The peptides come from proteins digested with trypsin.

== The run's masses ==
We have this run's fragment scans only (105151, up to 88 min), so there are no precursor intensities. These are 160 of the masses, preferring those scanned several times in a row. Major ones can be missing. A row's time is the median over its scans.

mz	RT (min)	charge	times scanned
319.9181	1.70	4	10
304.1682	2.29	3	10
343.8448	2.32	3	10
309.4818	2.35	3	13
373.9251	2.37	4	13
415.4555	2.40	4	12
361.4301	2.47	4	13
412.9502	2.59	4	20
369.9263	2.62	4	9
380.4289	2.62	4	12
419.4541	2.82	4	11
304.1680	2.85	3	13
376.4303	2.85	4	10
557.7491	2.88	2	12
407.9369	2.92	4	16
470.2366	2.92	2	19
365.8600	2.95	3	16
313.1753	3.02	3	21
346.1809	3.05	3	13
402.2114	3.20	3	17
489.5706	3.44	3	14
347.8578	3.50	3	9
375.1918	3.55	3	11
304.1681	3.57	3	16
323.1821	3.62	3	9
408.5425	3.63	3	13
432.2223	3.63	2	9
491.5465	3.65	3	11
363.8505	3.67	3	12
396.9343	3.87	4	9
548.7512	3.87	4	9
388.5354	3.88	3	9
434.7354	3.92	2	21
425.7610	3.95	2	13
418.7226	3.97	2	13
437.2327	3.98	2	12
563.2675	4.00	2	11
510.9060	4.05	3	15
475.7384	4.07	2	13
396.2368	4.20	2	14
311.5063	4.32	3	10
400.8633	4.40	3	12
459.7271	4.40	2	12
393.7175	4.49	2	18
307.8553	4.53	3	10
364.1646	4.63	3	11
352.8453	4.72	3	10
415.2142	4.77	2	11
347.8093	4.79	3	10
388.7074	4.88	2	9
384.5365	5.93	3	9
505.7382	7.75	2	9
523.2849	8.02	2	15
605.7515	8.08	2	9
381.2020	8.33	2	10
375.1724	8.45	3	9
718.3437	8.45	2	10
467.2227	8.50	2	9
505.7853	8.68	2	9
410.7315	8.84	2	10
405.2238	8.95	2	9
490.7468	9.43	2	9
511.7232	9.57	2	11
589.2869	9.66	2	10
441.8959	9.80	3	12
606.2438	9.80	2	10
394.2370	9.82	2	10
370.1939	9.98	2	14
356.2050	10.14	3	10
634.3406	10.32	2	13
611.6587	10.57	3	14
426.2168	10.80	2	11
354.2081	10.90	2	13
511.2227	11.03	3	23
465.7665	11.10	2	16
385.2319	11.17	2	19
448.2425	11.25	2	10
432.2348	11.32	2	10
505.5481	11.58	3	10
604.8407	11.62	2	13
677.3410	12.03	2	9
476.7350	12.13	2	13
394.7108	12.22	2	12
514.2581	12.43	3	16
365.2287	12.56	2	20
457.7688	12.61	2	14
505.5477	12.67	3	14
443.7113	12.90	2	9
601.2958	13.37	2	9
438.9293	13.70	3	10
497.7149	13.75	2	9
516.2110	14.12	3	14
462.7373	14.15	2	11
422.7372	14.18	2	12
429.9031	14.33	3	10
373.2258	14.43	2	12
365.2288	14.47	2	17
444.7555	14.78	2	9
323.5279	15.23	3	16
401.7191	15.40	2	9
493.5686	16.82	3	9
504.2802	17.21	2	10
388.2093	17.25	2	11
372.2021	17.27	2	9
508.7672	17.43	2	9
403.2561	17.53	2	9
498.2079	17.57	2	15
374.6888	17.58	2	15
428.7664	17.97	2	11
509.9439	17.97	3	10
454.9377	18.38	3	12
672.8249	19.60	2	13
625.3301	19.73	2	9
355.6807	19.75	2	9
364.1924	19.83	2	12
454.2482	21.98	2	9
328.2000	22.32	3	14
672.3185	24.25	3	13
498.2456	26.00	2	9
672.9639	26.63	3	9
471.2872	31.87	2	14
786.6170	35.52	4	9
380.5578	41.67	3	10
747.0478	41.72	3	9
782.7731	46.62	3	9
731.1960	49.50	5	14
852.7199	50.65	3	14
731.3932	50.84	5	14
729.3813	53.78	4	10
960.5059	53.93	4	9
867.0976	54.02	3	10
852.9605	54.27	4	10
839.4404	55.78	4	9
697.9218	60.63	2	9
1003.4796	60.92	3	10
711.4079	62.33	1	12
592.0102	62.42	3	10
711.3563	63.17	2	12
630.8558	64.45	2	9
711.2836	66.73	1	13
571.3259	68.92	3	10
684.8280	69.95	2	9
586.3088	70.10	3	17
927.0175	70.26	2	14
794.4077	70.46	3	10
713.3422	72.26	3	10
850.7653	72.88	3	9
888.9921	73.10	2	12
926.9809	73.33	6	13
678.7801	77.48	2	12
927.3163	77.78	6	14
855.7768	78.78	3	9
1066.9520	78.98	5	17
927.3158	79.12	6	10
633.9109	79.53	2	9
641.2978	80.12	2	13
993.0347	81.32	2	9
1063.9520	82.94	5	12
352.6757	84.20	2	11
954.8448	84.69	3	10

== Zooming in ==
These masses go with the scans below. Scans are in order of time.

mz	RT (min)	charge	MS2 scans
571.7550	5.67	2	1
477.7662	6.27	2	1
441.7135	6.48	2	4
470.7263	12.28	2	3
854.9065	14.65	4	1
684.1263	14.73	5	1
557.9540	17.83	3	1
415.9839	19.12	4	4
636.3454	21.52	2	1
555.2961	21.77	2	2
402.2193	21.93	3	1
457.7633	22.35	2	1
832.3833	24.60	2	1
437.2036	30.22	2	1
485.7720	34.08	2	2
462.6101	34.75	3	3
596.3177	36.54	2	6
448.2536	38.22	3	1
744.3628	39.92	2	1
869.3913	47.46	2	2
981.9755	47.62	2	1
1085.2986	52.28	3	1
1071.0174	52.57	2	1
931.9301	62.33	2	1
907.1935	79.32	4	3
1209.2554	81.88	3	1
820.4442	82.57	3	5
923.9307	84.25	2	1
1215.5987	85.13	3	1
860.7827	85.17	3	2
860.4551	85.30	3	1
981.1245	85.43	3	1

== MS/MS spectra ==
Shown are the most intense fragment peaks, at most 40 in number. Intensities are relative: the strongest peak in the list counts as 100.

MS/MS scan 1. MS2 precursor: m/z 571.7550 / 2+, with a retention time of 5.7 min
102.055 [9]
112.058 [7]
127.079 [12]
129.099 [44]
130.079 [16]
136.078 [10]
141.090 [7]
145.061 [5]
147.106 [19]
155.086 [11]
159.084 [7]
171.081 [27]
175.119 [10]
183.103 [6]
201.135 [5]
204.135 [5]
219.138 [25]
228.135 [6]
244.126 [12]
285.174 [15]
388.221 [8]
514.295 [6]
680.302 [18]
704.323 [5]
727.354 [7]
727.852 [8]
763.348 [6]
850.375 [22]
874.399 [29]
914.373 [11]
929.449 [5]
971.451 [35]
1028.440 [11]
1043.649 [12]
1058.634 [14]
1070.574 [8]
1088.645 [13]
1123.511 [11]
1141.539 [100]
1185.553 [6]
Interpreted peaks:
  175.119 y1 +R
  680.302 y6
  914.373 y8 +SM(ox)
  228.135 b2 +IN
  850.375 y8-CH4SO
  102.055 imm(E)
Hits:
- INSM(ox)SMEASR isolated at M+1 | 55%

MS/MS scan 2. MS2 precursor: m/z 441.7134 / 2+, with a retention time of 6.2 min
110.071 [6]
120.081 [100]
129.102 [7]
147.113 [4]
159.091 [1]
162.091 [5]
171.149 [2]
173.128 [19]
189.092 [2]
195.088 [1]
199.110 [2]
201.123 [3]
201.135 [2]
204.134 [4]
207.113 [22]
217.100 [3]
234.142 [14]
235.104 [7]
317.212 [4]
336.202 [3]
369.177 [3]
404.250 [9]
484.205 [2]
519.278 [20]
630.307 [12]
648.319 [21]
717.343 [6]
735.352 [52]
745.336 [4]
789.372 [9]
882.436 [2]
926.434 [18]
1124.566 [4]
Interpreted peaks:
  147.113 y1 +K
  234.142 y2 +S
  404.250 y4 +GI
  519.278 y5 +N(deam)
  648.319 y6 +E
  735.352 y7 +S
  129.102 y1-H2O
  630.307 y6-H2O
  717.343 y7-H2O
  207.113 a2
  173.128 internal IS-CO
  201.123 internal IS
  120.081 imm(F)
Hits:
- FSEN(deam)GISK | 99%

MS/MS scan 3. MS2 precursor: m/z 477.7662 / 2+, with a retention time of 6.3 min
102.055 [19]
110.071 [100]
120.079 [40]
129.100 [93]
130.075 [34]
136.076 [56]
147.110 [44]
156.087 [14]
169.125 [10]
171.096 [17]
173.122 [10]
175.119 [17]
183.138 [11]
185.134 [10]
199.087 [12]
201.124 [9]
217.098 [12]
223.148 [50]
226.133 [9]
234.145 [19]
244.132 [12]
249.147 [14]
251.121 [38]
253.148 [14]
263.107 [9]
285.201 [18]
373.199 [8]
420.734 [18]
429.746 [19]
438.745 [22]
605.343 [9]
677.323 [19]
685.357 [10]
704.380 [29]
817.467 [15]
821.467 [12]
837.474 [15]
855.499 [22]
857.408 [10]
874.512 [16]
Interpreted peaks:
  234.145 y2 +SK
  704.380 y6
  817.467 y7 +I
  102.055 imm(E)
  110.071 imm(H)
Hits:
- HIVELESK | 90%

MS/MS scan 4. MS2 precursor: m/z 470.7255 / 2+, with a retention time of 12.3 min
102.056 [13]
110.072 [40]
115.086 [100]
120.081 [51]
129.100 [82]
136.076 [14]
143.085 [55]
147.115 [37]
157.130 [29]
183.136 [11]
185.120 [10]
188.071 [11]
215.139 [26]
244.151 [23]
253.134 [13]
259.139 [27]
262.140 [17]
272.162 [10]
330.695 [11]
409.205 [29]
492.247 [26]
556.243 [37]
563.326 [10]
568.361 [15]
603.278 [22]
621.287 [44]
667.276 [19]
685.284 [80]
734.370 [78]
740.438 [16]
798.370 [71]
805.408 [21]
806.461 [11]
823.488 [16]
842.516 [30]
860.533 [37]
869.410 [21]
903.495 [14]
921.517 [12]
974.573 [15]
Interpreted peaks:
  147.115 y1 +K
  262.140 y2 +D
  409.205 y3 +F
  556.243 y4 +M(ox)
  685.284 y5 +E
  798.370 y6 +L
  869.410 y7 +A
  492.247 y4-CH4SO
  621.287 y5-CH4SO
  667.276 y5-H2O
  734.370 y6-CH4SO
  805.408 y7-CH4SO
  115.086 a2
  102.056 imm(E)
  120.081 imm(F)
Hits:
- AALEM(ox)FDK | 99%

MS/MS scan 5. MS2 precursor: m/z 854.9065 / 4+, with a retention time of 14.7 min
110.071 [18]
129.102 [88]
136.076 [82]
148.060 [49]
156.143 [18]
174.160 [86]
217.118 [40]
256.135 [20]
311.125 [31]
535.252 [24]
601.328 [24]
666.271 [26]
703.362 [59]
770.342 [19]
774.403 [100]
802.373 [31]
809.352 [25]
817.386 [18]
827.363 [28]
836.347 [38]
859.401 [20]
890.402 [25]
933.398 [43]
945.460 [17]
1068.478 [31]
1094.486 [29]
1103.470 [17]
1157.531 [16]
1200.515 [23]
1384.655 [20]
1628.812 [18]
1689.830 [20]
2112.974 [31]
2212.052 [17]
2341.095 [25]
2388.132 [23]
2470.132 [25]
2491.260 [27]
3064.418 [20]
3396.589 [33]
Interpreted peaks:
  601.328 y7
  945.460 y10 +SEQ
  3064.418 y27
  2112.974 b17
  2212.052 b18 +V
  2341.095 b19 +E
  2470.132 b20 +E
  129.102 y1-H2O
  1200.515 b10-NH3
  110.071 imm(H)
Hits:
- NVHKEDVEHELLHHEHEVEESEQGPAGATK isolated at M+2 | 60%

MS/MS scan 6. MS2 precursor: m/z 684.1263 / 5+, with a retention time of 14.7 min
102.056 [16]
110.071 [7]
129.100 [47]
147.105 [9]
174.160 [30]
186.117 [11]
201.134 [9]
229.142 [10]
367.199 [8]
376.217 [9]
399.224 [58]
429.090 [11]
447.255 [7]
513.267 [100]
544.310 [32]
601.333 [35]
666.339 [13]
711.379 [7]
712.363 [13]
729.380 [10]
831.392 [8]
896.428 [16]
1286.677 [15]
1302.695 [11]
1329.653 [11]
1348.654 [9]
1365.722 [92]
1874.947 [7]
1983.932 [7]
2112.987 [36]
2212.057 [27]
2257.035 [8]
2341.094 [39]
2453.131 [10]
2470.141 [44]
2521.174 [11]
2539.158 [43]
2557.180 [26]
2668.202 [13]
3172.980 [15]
Interpreted peaks:
  376.217 y4
  447.255 y5 +A
  544.310 y6 +P
  601.333 y7 +G
  729.380 y8 +Q
  1983.932 b16
  2112.987 b17 +E
  2212.057 b18 +V
  2341.094 b19 +E
  2470.141 b20 +E
  2557.180 b21 +S
  711.379 y8-H2O
  712.363 y8-NH3
  2453.131 b20-NH3
  2539.158 b21-H2O
  2668.202 b22-H2O
  102.056 imm(E)
  110.071 imm(H)
Hits:
- NVHKEDVEHELLHHEHEVEESEQGPAGATK isolated at M+2 | 90%

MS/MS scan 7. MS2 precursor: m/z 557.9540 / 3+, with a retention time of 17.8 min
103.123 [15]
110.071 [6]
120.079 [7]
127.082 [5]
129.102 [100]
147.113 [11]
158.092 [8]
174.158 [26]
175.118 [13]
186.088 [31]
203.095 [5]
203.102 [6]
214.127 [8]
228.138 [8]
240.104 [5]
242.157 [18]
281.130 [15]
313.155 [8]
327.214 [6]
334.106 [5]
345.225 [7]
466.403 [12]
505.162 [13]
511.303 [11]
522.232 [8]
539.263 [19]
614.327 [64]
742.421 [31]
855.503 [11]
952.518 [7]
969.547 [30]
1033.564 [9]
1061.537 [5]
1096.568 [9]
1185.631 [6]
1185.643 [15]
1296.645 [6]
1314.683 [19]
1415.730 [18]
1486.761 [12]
Interpreted peaks:
  175.118 y1 +R
  614.327 y5
  742.421 y6 +K
  855.503 y7 +I
  969.547 y8 +N
  1185.643 y10 +CI
  1314.683 y11 +E
  1415.730 y12 +T
  1486.761 y13 +A
  186.088 b2 +AN
  952.518 y8-NH3
  158.092 a2
  334.106 internal TEC
Hits:
- ANATECINIKPQVDR | 99%

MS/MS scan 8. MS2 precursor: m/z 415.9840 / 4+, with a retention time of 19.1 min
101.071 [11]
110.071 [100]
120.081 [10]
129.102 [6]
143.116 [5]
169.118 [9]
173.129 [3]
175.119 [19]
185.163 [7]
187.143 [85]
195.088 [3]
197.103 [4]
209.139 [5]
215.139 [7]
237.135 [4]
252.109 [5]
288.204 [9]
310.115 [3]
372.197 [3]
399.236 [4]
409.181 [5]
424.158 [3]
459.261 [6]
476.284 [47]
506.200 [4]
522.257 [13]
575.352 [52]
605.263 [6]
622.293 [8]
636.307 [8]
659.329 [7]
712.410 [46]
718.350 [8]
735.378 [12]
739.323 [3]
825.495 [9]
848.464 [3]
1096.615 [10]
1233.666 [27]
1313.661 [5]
Interpreted peaks:
  175.119 y1 +R
  288.204 y2 +L
  476.284 y4 +ST
  575.352 y5 +V
  712.410 y6 +H
  825.495 y7 +L
  1096.615 y10 +GDV
  1233.666 y11 +H
  215.139 b2 +TI
  459.261 y4-NH3
  187.143 a2
  195.088 internal HG
  209.139 internal HV-CO
  237.135 internal HV
  252.109 internal NH
  310.115 internal HGD
  409.181 internal HGDV
  424.158 internal NHGD
  110.071 imm(H)
Hits:
- TIVNHGDVLHVSTLR | 99%

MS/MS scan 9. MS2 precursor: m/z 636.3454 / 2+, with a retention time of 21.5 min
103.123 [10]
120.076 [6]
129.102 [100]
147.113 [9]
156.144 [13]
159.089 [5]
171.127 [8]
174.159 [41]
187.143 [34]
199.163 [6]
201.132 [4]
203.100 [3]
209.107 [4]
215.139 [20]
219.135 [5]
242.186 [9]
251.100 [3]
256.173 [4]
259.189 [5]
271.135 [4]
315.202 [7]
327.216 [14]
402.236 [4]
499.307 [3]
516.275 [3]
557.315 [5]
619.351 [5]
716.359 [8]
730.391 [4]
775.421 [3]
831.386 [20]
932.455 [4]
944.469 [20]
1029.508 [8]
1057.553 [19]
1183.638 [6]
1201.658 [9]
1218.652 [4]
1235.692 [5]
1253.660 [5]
Interpreted peaks:
  147.113 y1 +K
  315.202 y3 +PA
  402.236 y4 +S
  516.275 y5 +N
  716.359 y7 +AE
  831.386 y8 +D
  944.469 y9 +L
  1057.553 y10 +I
  215.139 b2 +TI
  129.102 y1-H2O
  187.143 a2
Hits:
- TIILDAENSPAK | 99%

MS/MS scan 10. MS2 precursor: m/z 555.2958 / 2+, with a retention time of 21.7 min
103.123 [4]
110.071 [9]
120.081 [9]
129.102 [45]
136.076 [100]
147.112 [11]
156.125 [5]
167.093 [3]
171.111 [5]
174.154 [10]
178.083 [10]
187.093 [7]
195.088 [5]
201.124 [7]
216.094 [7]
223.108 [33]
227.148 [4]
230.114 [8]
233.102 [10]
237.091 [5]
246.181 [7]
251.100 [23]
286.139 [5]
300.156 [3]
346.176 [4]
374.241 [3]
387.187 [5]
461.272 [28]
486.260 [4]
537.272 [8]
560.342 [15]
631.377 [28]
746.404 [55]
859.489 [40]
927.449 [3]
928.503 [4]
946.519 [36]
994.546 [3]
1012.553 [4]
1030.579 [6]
Interpreted peaks:
  147.112 y1 +K
  246.181 y2 +V
  374.241 y3 +Q
  461.272 y4 +S
  560.342 y5 +V
  631.377 y6 +A
  746.404 y7 +D
  859.489 y8 +L
  946.519 y9 +S
  251.100 b2 +YS
  129.102 y1-H2O
  928.503 y9-H2O
  346.176 b3-H2O
  223.108 a2
  171.111 internal AV
  201.124 internal SL
  286.139 internal DAV
  300.156 internal LDA
  387.187 internal SLDA
  136.076 imm(Y)
Hits:
- YSLDAVSQVK | 99%

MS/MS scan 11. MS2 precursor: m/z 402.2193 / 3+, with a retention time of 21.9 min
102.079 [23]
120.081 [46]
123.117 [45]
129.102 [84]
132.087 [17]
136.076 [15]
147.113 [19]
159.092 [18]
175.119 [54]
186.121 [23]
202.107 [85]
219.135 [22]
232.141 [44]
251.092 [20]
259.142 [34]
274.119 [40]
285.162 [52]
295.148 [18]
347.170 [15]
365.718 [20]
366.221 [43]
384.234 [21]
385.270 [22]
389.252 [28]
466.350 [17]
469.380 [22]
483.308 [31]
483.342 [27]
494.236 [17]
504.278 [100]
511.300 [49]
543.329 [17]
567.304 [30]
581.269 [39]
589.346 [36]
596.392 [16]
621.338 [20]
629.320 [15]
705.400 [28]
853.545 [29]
Interpreted peaks:
  175.119 y1 +R
  232.141 y2 +G
  347.170 y3 +D
  494.236 y4 +F
  581.269 y5 +S
  511.300 b5
  483.308 a5
  120.081 imm(F)
Hits:
- GSRPILSFDGR | 99%

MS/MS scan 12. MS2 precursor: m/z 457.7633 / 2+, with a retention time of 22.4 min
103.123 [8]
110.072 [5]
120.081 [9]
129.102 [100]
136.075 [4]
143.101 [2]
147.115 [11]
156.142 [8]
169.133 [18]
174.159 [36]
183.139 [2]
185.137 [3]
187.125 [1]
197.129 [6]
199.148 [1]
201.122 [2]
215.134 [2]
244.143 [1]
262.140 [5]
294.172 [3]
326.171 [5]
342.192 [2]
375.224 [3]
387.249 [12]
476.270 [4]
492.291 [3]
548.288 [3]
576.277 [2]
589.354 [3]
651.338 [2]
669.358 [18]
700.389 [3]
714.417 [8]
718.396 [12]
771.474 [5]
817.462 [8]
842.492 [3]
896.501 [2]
Interpreted peaks:
  147.115 y1 +K
  262.140 y2 +D
  375.224 y3 +L
  476.270 y4 +T
  589.354 y5 +L
  718.396 y6 +E
  817.462 y7 +V
  197.129 b2 +PV
  326.171 b3 +E
  129.102 y1-H2O
  700.389 y6-H2O
  169.133 a2
Hits:
- PVELTLDK | 99%

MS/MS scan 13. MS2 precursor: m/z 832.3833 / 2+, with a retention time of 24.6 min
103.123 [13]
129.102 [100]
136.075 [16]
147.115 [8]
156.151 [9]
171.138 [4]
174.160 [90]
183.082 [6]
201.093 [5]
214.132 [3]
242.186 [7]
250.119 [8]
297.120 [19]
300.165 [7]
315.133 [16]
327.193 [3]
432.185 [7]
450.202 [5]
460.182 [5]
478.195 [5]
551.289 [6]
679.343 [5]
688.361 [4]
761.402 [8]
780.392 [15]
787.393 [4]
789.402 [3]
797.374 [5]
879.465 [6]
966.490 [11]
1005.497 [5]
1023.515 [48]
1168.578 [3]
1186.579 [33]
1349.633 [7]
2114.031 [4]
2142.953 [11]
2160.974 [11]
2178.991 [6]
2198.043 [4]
Interpreted peaks:
  147.115 y1 +K
  551.289 y5
  679.343 y6 +Q
  780.392 y7 +T
  879.465 y8 +V
  966.490 y9 +S
  1023.515 y10 +G
  1186.579 y11 +Y
  1349.633 y12 +Y
  315.133 b3 +EAN
  478.195 b4 +Y
  129.102 y1-H2O
  242.186 y2-H2O
  1005.497 y10-H2O
  1168.578 y11-H2O
  297.120 b3-H2O
  460.182 b4-H2O
  450.202 a4
  136.075 imm(Y)
Hits:
- EANYYGSVTQCSTLK | 99%

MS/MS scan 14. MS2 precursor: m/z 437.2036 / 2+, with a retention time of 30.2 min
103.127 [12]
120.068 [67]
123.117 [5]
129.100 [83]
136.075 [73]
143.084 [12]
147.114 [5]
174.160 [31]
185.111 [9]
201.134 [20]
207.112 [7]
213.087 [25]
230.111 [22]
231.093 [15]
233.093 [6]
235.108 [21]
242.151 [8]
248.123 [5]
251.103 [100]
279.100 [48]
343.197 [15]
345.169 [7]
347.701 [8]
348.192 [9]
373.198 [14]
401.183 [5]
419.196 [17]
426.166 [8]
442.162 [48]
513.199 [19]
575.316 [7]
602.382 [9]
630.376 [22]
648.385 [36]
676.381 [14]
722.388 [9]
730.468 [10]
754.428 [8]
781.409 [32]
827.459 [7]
Interpreted peaks:
  120.068 y1 +T
  248.123 y2 +Q
  279.100 b2 +DY
  442.162 b3 +Y
  513.199 b4 +A
  230.111 y2-H2O
  231.093 y2-NH3
  343.197 y3-H2O
  251.103 a2
  207.112 internal YA-CO
  235.108 internal YA
  242.151 internal LQ
  348.192 internal YAL
  136.075 imm(Y)
Hits:
- DYYALQT | 95%

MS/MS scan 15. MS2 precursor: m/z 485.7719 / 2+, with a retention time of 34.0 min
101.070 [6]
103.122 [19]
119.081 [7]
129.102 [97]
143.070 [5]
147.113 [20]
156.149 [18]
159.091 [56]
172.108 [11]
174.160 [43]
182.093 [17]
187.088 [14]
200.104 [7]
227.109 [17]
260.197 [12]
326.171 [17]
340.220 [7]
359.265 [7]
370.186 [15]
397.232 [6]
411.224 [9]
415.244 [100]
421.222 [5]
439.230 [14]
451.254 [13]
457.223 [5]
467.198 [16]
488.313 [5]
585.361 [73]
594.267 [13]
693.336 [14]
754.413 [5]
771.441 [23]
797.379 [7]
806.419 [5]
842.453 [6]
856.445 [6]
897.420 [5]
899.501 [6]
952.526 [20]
Interpreted peaks:
  147.113 y1 +K
  260.197 y2 +L
  359.265 y3 +V
  488.313 y4 +E
  585.361 y5 +P
  771.441 y6 +W
  200.104 b2 +QA
  129.102 y1-H2O
  754.413 y6-NH3
  182.093 b2-H2O
  594.267 b5-H2O
  693.336 b6-H2O
  806.419 b7-H2O
  101.070 a1
  172.108 a2
  326.171 internal PEV
  159.091 imm(W)
Hits:
- QAWPEVLK | 99%

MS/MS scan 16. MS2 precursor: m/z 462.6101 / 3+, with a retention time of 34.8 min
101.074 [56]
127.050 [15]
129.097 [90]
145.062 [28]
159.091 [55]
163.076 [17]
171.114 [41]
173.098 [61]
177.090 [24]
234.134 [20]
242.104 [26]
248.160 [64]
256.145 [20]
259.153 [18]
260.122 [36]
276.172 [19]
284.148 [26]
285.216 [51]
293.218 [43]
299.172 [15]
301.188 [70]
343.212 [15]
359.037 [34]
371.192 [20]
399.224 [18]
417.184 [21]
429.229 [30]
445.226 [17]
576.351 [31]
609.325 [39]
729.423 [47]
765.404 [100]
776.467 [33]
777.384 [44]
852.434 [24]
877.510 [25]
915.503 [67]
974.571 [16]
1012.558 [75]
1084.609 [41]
Interpreted peaks:
  301.188 y3 +PGK
  576.351 y5 +FK
  776.467 y7 +SI
  877.510 y8 +T
  974.571 y9 +P
  171.114 b2 +IG
  1084.609 y10-H2O
Hits:
- IGIQPTSIFKPGK | 99%

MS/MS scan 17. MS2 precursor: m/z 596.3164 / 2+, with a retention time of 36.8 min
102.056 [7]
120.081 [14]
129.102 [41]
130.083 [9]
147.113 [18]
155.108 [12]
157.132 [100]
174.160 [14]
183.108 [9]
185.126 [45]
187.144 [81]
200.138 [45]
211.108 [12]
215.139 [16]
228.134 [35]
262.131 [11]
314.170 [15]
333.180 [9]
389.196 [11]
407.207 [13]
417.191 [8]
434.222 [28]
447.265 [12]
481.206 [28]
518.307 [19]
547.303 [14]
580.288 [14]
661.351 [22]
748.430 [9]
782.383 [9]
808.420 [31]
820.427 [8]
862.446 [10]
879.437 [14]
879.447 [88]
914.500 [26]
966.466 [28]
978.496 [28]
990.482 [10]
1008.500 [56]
Interpreted peaks: nothing assigned
Hits: no peptide assigned

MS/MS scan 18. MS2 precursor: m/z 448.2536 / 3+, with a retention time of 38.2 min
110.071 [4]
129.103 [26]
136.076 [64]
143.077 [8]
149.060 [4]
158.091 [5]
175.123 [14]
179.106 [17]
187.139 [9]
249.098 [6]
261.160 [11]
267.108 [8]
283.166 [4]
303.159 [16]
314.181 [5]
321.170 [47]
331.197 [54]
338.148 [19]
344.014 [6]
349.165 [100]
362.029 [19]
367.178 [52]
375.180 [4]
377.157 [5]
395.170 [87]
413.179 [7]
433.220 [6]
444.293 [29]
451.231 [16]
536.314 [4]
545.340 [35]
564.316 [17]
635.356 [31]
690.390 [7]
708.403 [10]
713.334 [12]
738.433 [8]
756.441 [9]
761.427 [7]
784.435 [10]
Interpreted peaks:
  444.293 y4
  545.340 y5 +T
  708.403 y6 +Y
  267.108 b2 +EH
  338.148 b3 +A
  451.231 b4 +L
  564.316 b5 +L
  635.356 b6 +A
  158.091 y1-NH3
  314.181 y3-NH3
  690.390 y6-H2O
  761.427 y7-H2O
  249.098 b2-H2O
  433.220 b4-H2O
  110.071 imm(H)
  136.076 imm(Y)
Hits:
- EHALLAYTLGVR | 99%

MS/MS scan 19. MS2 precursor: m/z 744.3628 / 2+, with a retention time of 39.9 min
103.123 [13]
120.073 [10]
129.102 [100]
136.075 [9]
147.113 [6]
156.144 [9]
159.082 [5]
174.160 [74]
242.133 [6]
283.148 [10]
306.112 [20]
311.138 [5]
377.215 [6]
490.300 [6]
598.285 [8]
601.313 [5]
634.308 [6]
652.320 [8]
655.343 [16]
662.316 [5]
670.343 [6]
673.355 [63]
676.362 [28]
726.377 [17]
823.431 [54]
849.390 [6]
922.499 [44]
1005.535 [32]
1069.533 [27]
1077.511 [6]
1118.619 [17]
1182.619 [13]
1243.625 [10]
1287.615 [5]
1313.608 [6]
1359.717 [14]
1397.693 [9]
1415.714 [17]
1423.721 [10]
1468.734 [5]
Interpreted peaks:
  377.215 y3 +TTR
  490.300 y4 +I
  676.362 y6 +GE
  823.431 y7 +F
  922.499 y8 +V
  1069.533 y9 +M(ox)
  1182.619 y10 +I
  306.112 b3 +TGM(ox)
  1313.608 b12
  1005.535 y9-CH4SO
  1118.619 y10-CH4SO
Hits:
- TGM(ox)IM(ox)VFGEITTR | 99%

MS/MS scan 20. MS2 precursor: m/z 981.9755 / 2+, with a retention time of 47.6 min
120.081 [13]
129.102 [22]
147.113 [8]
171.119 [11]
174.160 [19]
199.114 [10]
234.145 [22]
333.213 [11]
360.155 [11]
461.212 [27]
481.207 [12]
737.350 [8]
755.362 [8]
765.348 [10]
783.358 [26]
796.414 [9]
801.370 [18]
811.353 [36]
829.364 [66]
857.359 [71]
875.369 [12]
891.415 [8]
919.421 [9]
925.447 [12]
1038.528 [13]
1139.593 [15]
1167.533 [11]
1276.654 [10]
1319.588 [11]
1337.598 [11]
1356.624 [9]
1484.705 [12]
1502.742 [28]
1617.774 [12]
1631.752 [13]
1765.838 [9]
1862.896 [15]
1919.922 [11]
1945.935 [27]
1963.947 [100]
Interpreted peaks:
  147.113 y1 +K
  234.145 y2 +S
  333.213 y3 +V
  796.414 y7
  1139.593 y10 +TIE
  1276.654 y11 +H
  1502.742 y13 +PE
  1617.774 y14 +D
  1167.533 b10
  129.102 y1-H2O
  1337.598 b12-H2O
  360.155 internal PFD
  120.081 imm(F)
Hits:
- TPFDPEHTIESTFQVSK | 99%

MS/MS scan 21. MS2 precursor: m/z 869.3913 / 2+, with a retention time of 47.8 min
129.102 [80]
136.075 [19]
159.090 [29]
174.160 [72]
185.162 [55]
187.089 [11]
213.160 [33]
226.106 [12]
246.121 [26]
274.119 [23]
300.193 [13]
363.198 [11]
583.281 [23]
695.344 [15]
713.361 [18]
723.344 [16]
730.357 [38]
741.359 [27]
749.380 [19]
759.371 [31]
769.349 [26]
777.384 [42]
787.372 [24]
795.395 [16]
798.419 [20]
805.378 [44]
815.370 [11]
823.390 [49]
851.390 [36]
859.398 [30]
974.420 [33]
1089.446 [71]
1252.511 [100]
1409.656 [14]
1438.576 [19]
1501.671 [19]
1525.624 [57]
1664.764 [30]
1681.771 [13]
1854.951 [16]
Interpreted peaks:
  363.198 y3 +STR
  583.281 y5 +GY
  730.357 y6 +F
  859.398 y7 +E
  974.420 y8 +N(deam)
  1089.446 y9 +D
  1252.511 y10 +Y
  1438.576 y11 +W
  1525.624 y12 +S
  213.160 b2 +LV
  300.193 b3 +S
  185.162 a2
  246.121 internal SW-CO
  274.119 internal SW
  136.075 imm(Y)
  159.090 imm(W)
Hits:
- LVSWYDN(deam)EFGYSTR | 99%

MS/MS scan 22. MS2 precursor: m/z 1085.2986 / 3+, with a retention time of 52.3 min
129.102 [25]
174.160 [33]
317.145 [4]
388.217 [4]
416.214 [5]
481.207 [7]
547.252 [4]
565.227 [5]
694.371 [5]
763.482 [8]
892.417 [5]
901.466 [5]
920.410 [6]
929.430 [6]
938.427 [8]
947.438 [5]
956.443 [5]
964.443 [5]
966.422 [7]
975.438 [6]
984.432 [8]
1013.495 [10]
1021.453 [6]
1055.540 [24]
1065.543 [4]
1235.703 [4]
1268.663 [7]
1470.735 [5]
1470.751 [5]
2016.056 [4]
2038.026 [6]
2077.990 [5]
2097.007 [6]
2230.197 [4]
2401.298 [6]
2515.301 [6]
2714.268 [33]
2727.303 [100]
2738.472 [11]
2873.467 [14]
Interpreted peaks:
  129.102 y1-H2O
Hits:
- IIFSYLKLSKQETNADSFIPILILVIFK | 30%
- VNGSPITLVEPEILRFKVYEPLLLVGLDK isolated at M+2 | 10%
Different peptides fit this precursor.

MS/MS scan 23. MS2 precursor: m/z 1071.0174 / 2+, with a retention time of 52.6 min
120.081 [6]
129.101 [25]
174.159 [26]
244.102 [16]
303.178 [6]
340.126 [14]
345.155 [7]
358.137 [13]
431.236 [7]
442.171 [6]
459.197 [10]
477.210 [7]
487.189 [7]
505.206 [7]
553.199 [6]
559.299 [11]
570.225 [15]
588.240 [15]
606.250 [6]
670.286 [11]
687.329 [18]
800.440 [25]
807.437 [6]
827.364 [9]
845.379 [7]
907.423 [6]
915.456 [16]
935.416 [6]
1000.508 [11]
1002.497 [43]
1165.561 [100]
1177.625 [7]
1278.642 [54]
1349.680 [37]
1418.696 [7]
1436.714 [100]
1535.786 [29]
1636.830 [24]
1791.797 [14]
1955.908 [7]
Interpreted peaks:
  303.178 y2 +QR
  431.236 y3 +Q
  559.299 y4 +Q
  800.440 y6 +LQ
  915.456 y7 +D
  1002.497 y8 +S
  1165.561 y9 +Y
  1278.642 y10 +I
  1349.680 y11 +A
  1436.714 y12 +S
  1535.786 y13 +V
  1636.830 y14 +T
  358.137 b3 +ENN
  505.206 b4 +F
  606.250 b5 +T
  1418.696 y12-H2O
  340.126 b3-H2O
  487.189 b4-H2O
  588.240 b5-H2O
  845.379 b8-H2O
  477.210 a4
  120.081 imm(F)
Hits:
- ENNFTVSAIYSDLQQQQR | 99%

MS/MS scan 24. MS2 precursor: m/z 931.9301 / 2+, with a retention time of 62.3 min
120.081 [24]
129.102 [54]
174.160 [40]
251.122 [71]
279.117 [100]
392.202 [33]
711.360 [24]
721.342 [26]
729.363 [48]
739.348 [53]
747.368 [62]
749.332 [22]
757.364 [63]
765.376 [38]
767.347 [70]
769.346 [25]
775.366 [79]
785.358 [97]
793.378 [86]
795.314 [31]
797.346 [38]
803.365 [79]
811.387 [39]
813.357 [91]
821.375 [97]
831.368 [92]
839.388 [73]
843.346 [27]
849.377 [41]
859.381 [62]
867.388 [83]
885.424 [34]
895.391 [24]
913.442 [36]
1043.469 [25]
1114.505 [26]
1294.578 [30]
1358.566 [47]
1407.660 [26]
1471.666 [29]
Interpreted peaks:
  1043.469 y9
  1114.505 y10 +A
  1358.566 y12 +DE
  1471.666 y13 +L
  279.117 b2 +MF
  392.202 b3 +I
  129.102 y1-H2O
  1294.578 y12-CH4SO
  1407.660 y13-CH4SO
  251.122 a2
  120.081 imm(F)
Hits:
- MFILDEADEM(ox)LSTGFK | 90%

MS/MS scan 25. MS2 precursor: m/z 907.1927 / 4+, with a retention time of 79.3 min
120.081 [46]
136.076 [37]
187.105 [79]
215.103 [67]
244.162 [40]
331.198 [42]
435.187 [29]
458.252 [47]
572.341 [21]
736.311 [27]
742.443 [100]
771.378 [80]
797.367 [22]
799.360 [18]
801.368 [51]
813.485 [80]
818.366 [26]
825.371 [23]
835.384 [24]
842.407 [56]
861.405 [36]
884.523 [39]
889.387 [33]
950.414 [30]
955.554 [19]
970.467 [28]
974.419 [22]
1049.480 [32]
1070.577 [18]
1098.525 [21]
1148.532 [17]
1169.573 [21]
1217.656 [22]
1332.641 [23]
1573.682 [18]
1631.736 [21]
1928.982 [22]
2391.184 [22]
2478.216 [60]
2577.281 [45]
Interpreted peaks:
  244.162 y2 +PK
  331.198 y3 +S
  572.341 y5 +QL
  742.443 y7 +GI
  813.485 y8 +A
  884.523 y9 +A
  955.554 y10 +A
  1070.577 y11 +D
  1217.656 y12 +F
  1928.982 y19
  2391.184 y23
  2478.216 y24 +S
  2577.281 y25 +V
  215.103 b2 +DV
  950.414 b9
  1049.480 b10 +V
  1148.532 b11 +V
  187.105 a2
  120.081 imm(F)
  136.076 imm(Y)
Hits:
- DVVGYTEDAVVSSDFLGDTHSTIFDAAAGIQLSPK | 90%

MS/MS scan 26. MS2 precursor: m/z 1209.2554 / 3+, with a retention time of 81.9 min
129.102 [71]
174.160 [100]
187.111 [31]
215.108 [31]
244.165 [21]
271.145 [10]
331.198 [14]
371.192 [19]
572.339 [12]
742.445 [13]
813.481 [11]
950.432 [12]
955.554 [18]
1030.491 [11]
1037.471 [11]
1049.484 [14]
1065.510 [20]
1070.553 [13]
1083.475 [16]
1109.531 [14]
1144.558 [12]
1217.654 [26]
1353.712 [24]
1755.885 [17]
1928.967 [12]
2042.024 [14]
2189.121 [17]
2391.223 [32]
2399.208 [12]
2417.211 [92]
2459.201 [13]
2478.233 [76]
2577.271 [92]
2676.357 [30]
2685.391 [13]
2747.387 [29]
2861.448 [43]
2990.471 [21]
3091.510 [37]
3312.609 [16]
The same neutral mass as scan 25, at another charge, but 3 min later. Shared peaks include scan 25's y5, y7, y8, y10, y12, y19, y24 and y25.
Interpreted peaks:
  244.165 y2 +PK
  331.198 y3 +S
  572.339 y5 +QL
  742.445 y7 +GI
  813.481 y8 +A
  955.554 y10 +AA
  1217.654 y12 +FD
  1928.967 y19
  2189.121 y21 +FL
  2478.233 y24 +SSD
  2577.271 y25 +V
  2676.357 y26 +V
  2747.387 y27 +A
  3312.609 y32
  1755.885 y34 2+ +VV
  371.192 b4
  1049.484 b10
  129.102 y1-H2O
  187.111 a2
Hits:
- DVVGYTEDAVVSSDFLGDTHSTIFDAAAGIQLSPK | 99%

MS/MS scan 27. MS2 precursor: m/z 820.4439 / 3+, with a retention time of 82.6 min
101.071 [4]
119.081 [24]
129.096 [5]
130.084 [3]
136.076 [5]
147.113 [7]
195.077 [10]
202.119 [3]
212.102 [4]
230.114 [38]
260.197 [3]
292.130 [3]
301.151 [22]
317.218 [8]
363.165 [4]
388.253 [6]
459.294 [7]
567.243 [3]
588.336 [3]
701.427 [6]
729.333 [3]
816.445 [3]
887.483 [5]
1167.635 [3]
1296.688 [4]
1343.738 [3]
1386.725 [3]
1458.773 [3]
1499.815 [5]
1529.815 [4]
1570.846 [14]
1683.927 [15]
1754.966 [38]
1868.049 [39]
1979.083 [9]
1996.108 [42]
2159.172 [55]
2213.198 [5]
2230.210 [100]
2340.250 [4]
Interpreted peaks:
  147.113 y1 +K
  260.197 y2 +I
  317.218 y3 +G
  388.253 y4 +A
  459.294 y5 +A
  588.336 y6 +E
  816.445 y8 +DL
  887.483 y9 +A
  1386.725 y13
  1499.815 y14 +I
  1570.846 y15 +A
  1683.927 y16 +L
  1754.966 y17 +A
  1868.049 y18 +L
  1996.108 y19 +Q
  2159.172 y20 +Y
  2230.210 y21 +A
  230.114 b2 +TQ
  301.151 b3 +A
  130.084 y1-NH3
  1979.083 y19-NH3
  2213.198 y21-NH3
  2340.250 y22-H2O
  212.102 b2-H2O
  202.119 a2
  292.130 internal YQ
  363.165 internal QAY
  101.071 imm(Q)
  136.076 imm(Y)
Hits:
- TQAYQLALAIRDEVADLEAAGIK | 99%

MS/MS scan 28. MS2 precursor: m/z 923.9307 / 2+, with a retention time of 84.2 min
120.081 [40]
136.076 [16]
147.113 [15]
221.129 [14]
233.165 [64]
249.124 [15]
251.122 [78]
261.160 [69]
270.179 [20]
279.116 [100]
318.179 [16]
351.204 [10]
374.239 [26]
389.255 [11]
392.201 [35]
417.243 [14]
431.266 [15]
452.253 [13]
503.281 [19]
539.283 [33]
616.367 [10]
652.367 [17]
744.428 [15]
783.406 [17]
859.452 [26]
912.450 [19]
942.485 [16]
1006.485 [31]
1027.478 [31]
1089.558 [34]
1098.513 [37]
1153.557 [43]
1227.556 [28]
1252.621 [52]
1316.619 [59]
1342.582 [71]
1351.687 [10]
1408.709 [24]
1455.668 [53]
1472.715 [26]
Relative to scan 24, this peptide measures about 16.00 Da lighter. Recurring here: that scan's b2 and b3. Moved by the same mass: scan 24's y9 to 1027.478, y10 to 1098.513, y12 to 1342.582, y13 to 1455.668.
Interpreted peaks:
  147.113 y1 +K
  351.204 y3 +GF
  452.253 y4 +T
  539.283 y5 +S
  652.367 y6 +L
  783.406 y7 +M
  912.450 y8 +E
  1027.478 y9 +D
  1098.513 y10 +A
  1227.556 y11 +E
  1342.582 y12 +D
  1455.668 y13 +L
  279.116 b2 +MF
  392.201 b3 +I
  251.122 a2
  120.081 imm(F)
Hits:
- MFILDEADEMLSTGFK | 99%
Likely co-fragmented peptide: LFLGVYFM(ox)DQIEAGVK [z=2] - b2 261.160, y4 374.239, b4 431.266, y5 503.281, y6 616.367, y7 744.428, y8 859.452, y9 1006.485, y10 1153.557, y11 1316.619, b12 1472.715

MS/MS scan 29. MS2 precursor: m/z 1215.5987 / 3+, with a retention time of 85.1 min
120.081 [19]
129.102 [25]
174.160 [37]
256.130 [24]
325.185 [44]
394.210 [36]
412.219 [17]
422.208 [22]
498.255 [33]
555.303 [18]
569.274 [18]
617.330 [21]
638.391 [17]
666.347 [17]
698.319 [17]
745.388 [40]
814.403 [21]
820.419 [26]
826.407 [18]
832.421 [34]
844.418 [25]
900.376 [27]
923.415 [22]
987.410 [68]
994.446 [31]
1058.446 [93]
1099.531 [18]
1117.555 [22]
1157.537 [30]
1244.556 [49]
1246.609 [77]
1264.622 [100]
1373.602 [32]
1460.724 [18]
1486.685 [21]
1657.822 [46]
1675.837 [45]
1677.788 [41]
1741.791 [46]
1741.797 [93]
Interpreted peaks:
  422.208 y3 +M(ox)QK
  569.274 y4 +F
  698.319 y5 +E
  900.376 y7 +SD
  987.410 y8 +S
  1058.446 y9 +A
  1244.556 y11 +SV
  1373.602 y12 +E
  1486.685 y13 +L
  1741.797 y16 +PSA
  617.330 b6
  745.388 b7 +Q
  832.421 b8 +S
  1117.555 b11 +PTS
  1264.622 b12 +F
  1675.837 b16
  129.102 y1-H2O
  923.415 y8-CH4SO
  994.446 y9-CH4SO
  1677.788 y16-CH4SO
  814.403 b8-H2O
  1246.609 b12-H2O
  1657.822 b16-H2O
  256.130 internal PSA
  325.185 internal PVQ
  412.219 internal VQSP
  498.255 internal PSALE
  638.391 internal PVQSLI
  120.081 imm(F)
Hits:
- IAGFEVQSPTSFPVQSLIPSALESVASSDEFM(ox)QK isolated at M+2 | 90%
- IAGFEVQSPTSFPVQ(deam)SLIPSALESVASSDEFM(ox)QK isolated at M+1 | 5%
Either deamidation, or the instrument picked a heavier isotope.

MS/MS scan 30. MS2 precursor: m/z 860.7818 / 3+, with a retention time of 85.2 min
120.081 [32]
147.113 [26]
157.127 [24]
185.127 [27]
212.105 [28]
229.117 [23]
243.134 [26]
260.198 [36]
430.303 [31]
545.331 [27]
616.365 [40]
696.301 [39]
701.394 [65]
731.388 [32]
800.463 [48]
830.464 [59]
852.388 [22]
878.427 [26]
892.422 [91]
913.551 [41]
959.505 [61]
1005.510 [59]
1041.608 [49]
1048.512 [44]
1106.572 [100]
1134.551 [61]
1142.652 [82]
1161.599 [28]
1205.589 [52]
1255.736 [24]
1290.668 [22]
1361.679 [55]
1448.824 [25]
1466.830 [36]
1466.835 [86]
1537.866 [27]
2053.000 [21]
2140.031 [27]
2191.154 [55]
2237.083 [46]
Interpreted peaks:
  147.113 y1 +K
  260.198 y2 +L
  430.303 y4 +GI
  545.331 y5 +N(deam)
  616.365 y6 +A
  731.388 y7 +D
  830.464 y8 +V
  959.505 y9 +E
  1106.572 y10 +F
  852.388 b9
  1048.512 b11 +PV
  1161.599 b12 +L
  1361.679 b14 +EA
  1290.668 prec 2+
  120.081 imm(F)
Hits:
- GVPPM(ox)PAGEPVLEAIFEVDAN(deam)GILK | 45%
- GVP(ox)PMPAGEPVLEAIFEVDAN(deam)GILK | 15%
- GVPP(ox)MPAGEPVLEAIFEVDAN(deam)GILK | 15%
- GVPPMP(ox)AGEPVLEAIFEVDAN(deam)GILK | 15%
The fragments leave the site open.

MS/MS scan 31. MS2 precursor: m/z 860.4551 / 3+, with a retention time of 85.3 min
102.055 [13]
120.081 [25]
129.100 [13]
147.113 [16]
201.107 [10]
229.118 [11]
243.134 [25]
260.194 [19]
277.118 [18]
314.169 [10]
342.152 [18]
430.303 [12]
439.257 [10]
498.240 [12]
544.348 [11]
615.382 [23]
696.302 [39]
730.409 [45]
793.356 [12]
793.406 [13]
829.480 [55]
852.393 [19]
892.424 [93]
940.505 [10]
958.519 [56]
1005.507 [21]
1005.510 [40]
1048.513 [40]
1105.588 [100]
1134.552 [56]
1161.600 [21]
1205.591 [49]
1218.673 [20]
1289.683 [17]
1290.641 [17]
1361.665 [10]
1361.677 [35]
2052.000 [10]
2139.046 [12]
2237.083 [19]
Interpreted peaks:
  147.113 y1 +K
  260.194 y2 +L
  430.303 y4 +GI
  544.348 y5 +N
  615.382 y6 +A
  730.409 y7 +D
  829.480 y8 +V
  958.519 y9 +E
  1105.588 y10 +F
  1218.673 y11 +I
  498.240 b5
  852.393 b9
  1048.513 b11 +PV
  1161.600 b12 +L
  1290.641 b13 +E
  1361.677 b14 +A
  940.505 y9-H2O
  129.100 a2
  229.118 internal EV
  243.134 internal LE
  277.118 internal FE
  314.169 internal LEA
  439.257 internal EPVL
  102.055 imm(E)
  120.081 imm(F)
Hits:
- GVPPM(ox)PAGEPVLEAIFEVDANGILK | 99%

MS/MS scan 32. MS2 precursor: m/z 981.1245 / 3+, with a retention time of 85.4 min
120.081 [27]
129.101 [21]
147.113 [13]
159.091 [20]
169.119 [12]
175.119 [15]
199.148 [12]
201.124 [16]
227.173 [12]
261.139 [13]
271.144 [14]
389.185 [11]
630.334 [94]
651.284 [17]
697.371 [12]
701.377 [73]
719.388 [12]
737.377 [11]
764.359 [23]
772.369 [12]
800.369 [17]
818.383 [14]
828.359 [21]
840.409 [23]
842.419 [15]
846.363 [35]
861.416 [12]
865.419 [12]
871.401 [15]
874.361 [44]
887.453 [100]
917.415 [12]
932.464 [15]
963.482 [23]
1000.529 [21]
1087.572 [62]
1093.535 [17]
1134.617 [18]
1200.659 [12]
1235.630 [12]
Interpreted peaks:
  175.119 y1 +R
  630.334 y5
  701.377 y6 +A
  887.453 y7 +W
  1000.529 y8 +I
  1087.572 y9 +S
  1200.659 y10 +I
  389.185 b3 +M(ox)IQ
  651.284 b5 +DF
  764.359 b6 +L
  865.419 b7 +T
  1093.535 b9 +DL
  201.124 internal LS
  120.081 imm(F)
  159.091 imm(W)
Hits:
- M(ox)IQDFLTDLSEDSDDISIWAPNPFR | 99%

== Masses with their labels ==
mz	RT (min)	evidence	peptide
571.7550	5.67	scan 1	INSM(ox)SMEASR isolated at M+1 (uncertain)
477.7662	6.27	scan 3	HIVELESK
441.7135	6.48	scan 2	FSEN(deam)GISK
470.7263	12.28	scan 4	AALEM(ox)FDK
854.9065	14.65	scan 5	NVHKEDVEHELLHHEHEVEESEQGPAGATK isolated at M+2 (uncertain)
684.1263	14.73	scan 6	NVHKEDVEHELLHHEHEVEESEQGPAGATK isolated at M+2
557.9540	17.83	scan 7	ANATECINIKPQVDR
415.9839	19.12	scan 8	TIVNHGDVLHVSTLR
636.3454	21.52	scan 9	TIILDAENSPAK
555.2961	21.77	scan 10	YSLDAVSQVK
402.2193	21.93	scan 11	GSRPILSFDGR
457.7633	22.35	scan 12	PVELTLDK
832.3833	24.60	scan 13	EANYYGSVTQCSTLK
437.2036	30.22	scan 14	DYYALQT
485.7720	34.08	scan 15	QAWPEVLK
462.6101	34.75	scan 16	IGIQPTSIFKPGK
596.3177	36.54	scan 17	unassigned
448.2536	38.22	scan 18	EHALLAYTLGVR
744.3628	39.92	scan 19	TGM(ox)IM(ox)VFGEITTR
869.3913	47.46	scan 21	LVSWYDN(deam)EFGYSTR
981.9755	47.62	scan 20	TPFDPEHTIESTFQVSK
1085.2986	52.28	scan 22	IIFSYLKLSKQETNADSFIPILILVIFK (only a guess)
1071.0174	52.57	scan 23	ENNFTVSAIYSDLQQQQR
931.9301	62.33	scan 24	MFILDEADEM(ox)LSTGFK
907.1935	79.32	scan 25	DVVGYTEDAVVSSDFLGDTHSTIFDAAAGIQLSPK
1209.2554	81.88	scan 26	DVVGYTEDAVVSSDFLGDTHSTIFDAAAGIQLSPK
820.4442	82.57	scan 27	TQAYQLALAIRDEVADLEAAGIK
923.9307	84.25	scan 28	MFILDEADEMLSTGFK
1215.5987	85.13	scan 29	IAGFEVQSPTSFPVQSLIPSALESVASSDEFM(ox)QK isolated at M+2
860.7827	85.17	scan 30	GVPPM(ox)PAGEPVLEAIFEVDAN(deam)GILK (site uncertain)
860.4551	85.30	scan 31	GVPPM(ox)PAGEPVLEAIFEVDANGILK
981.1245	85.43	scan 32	M(ox)IQDFLTDLSEDSDDISIWAPNPFR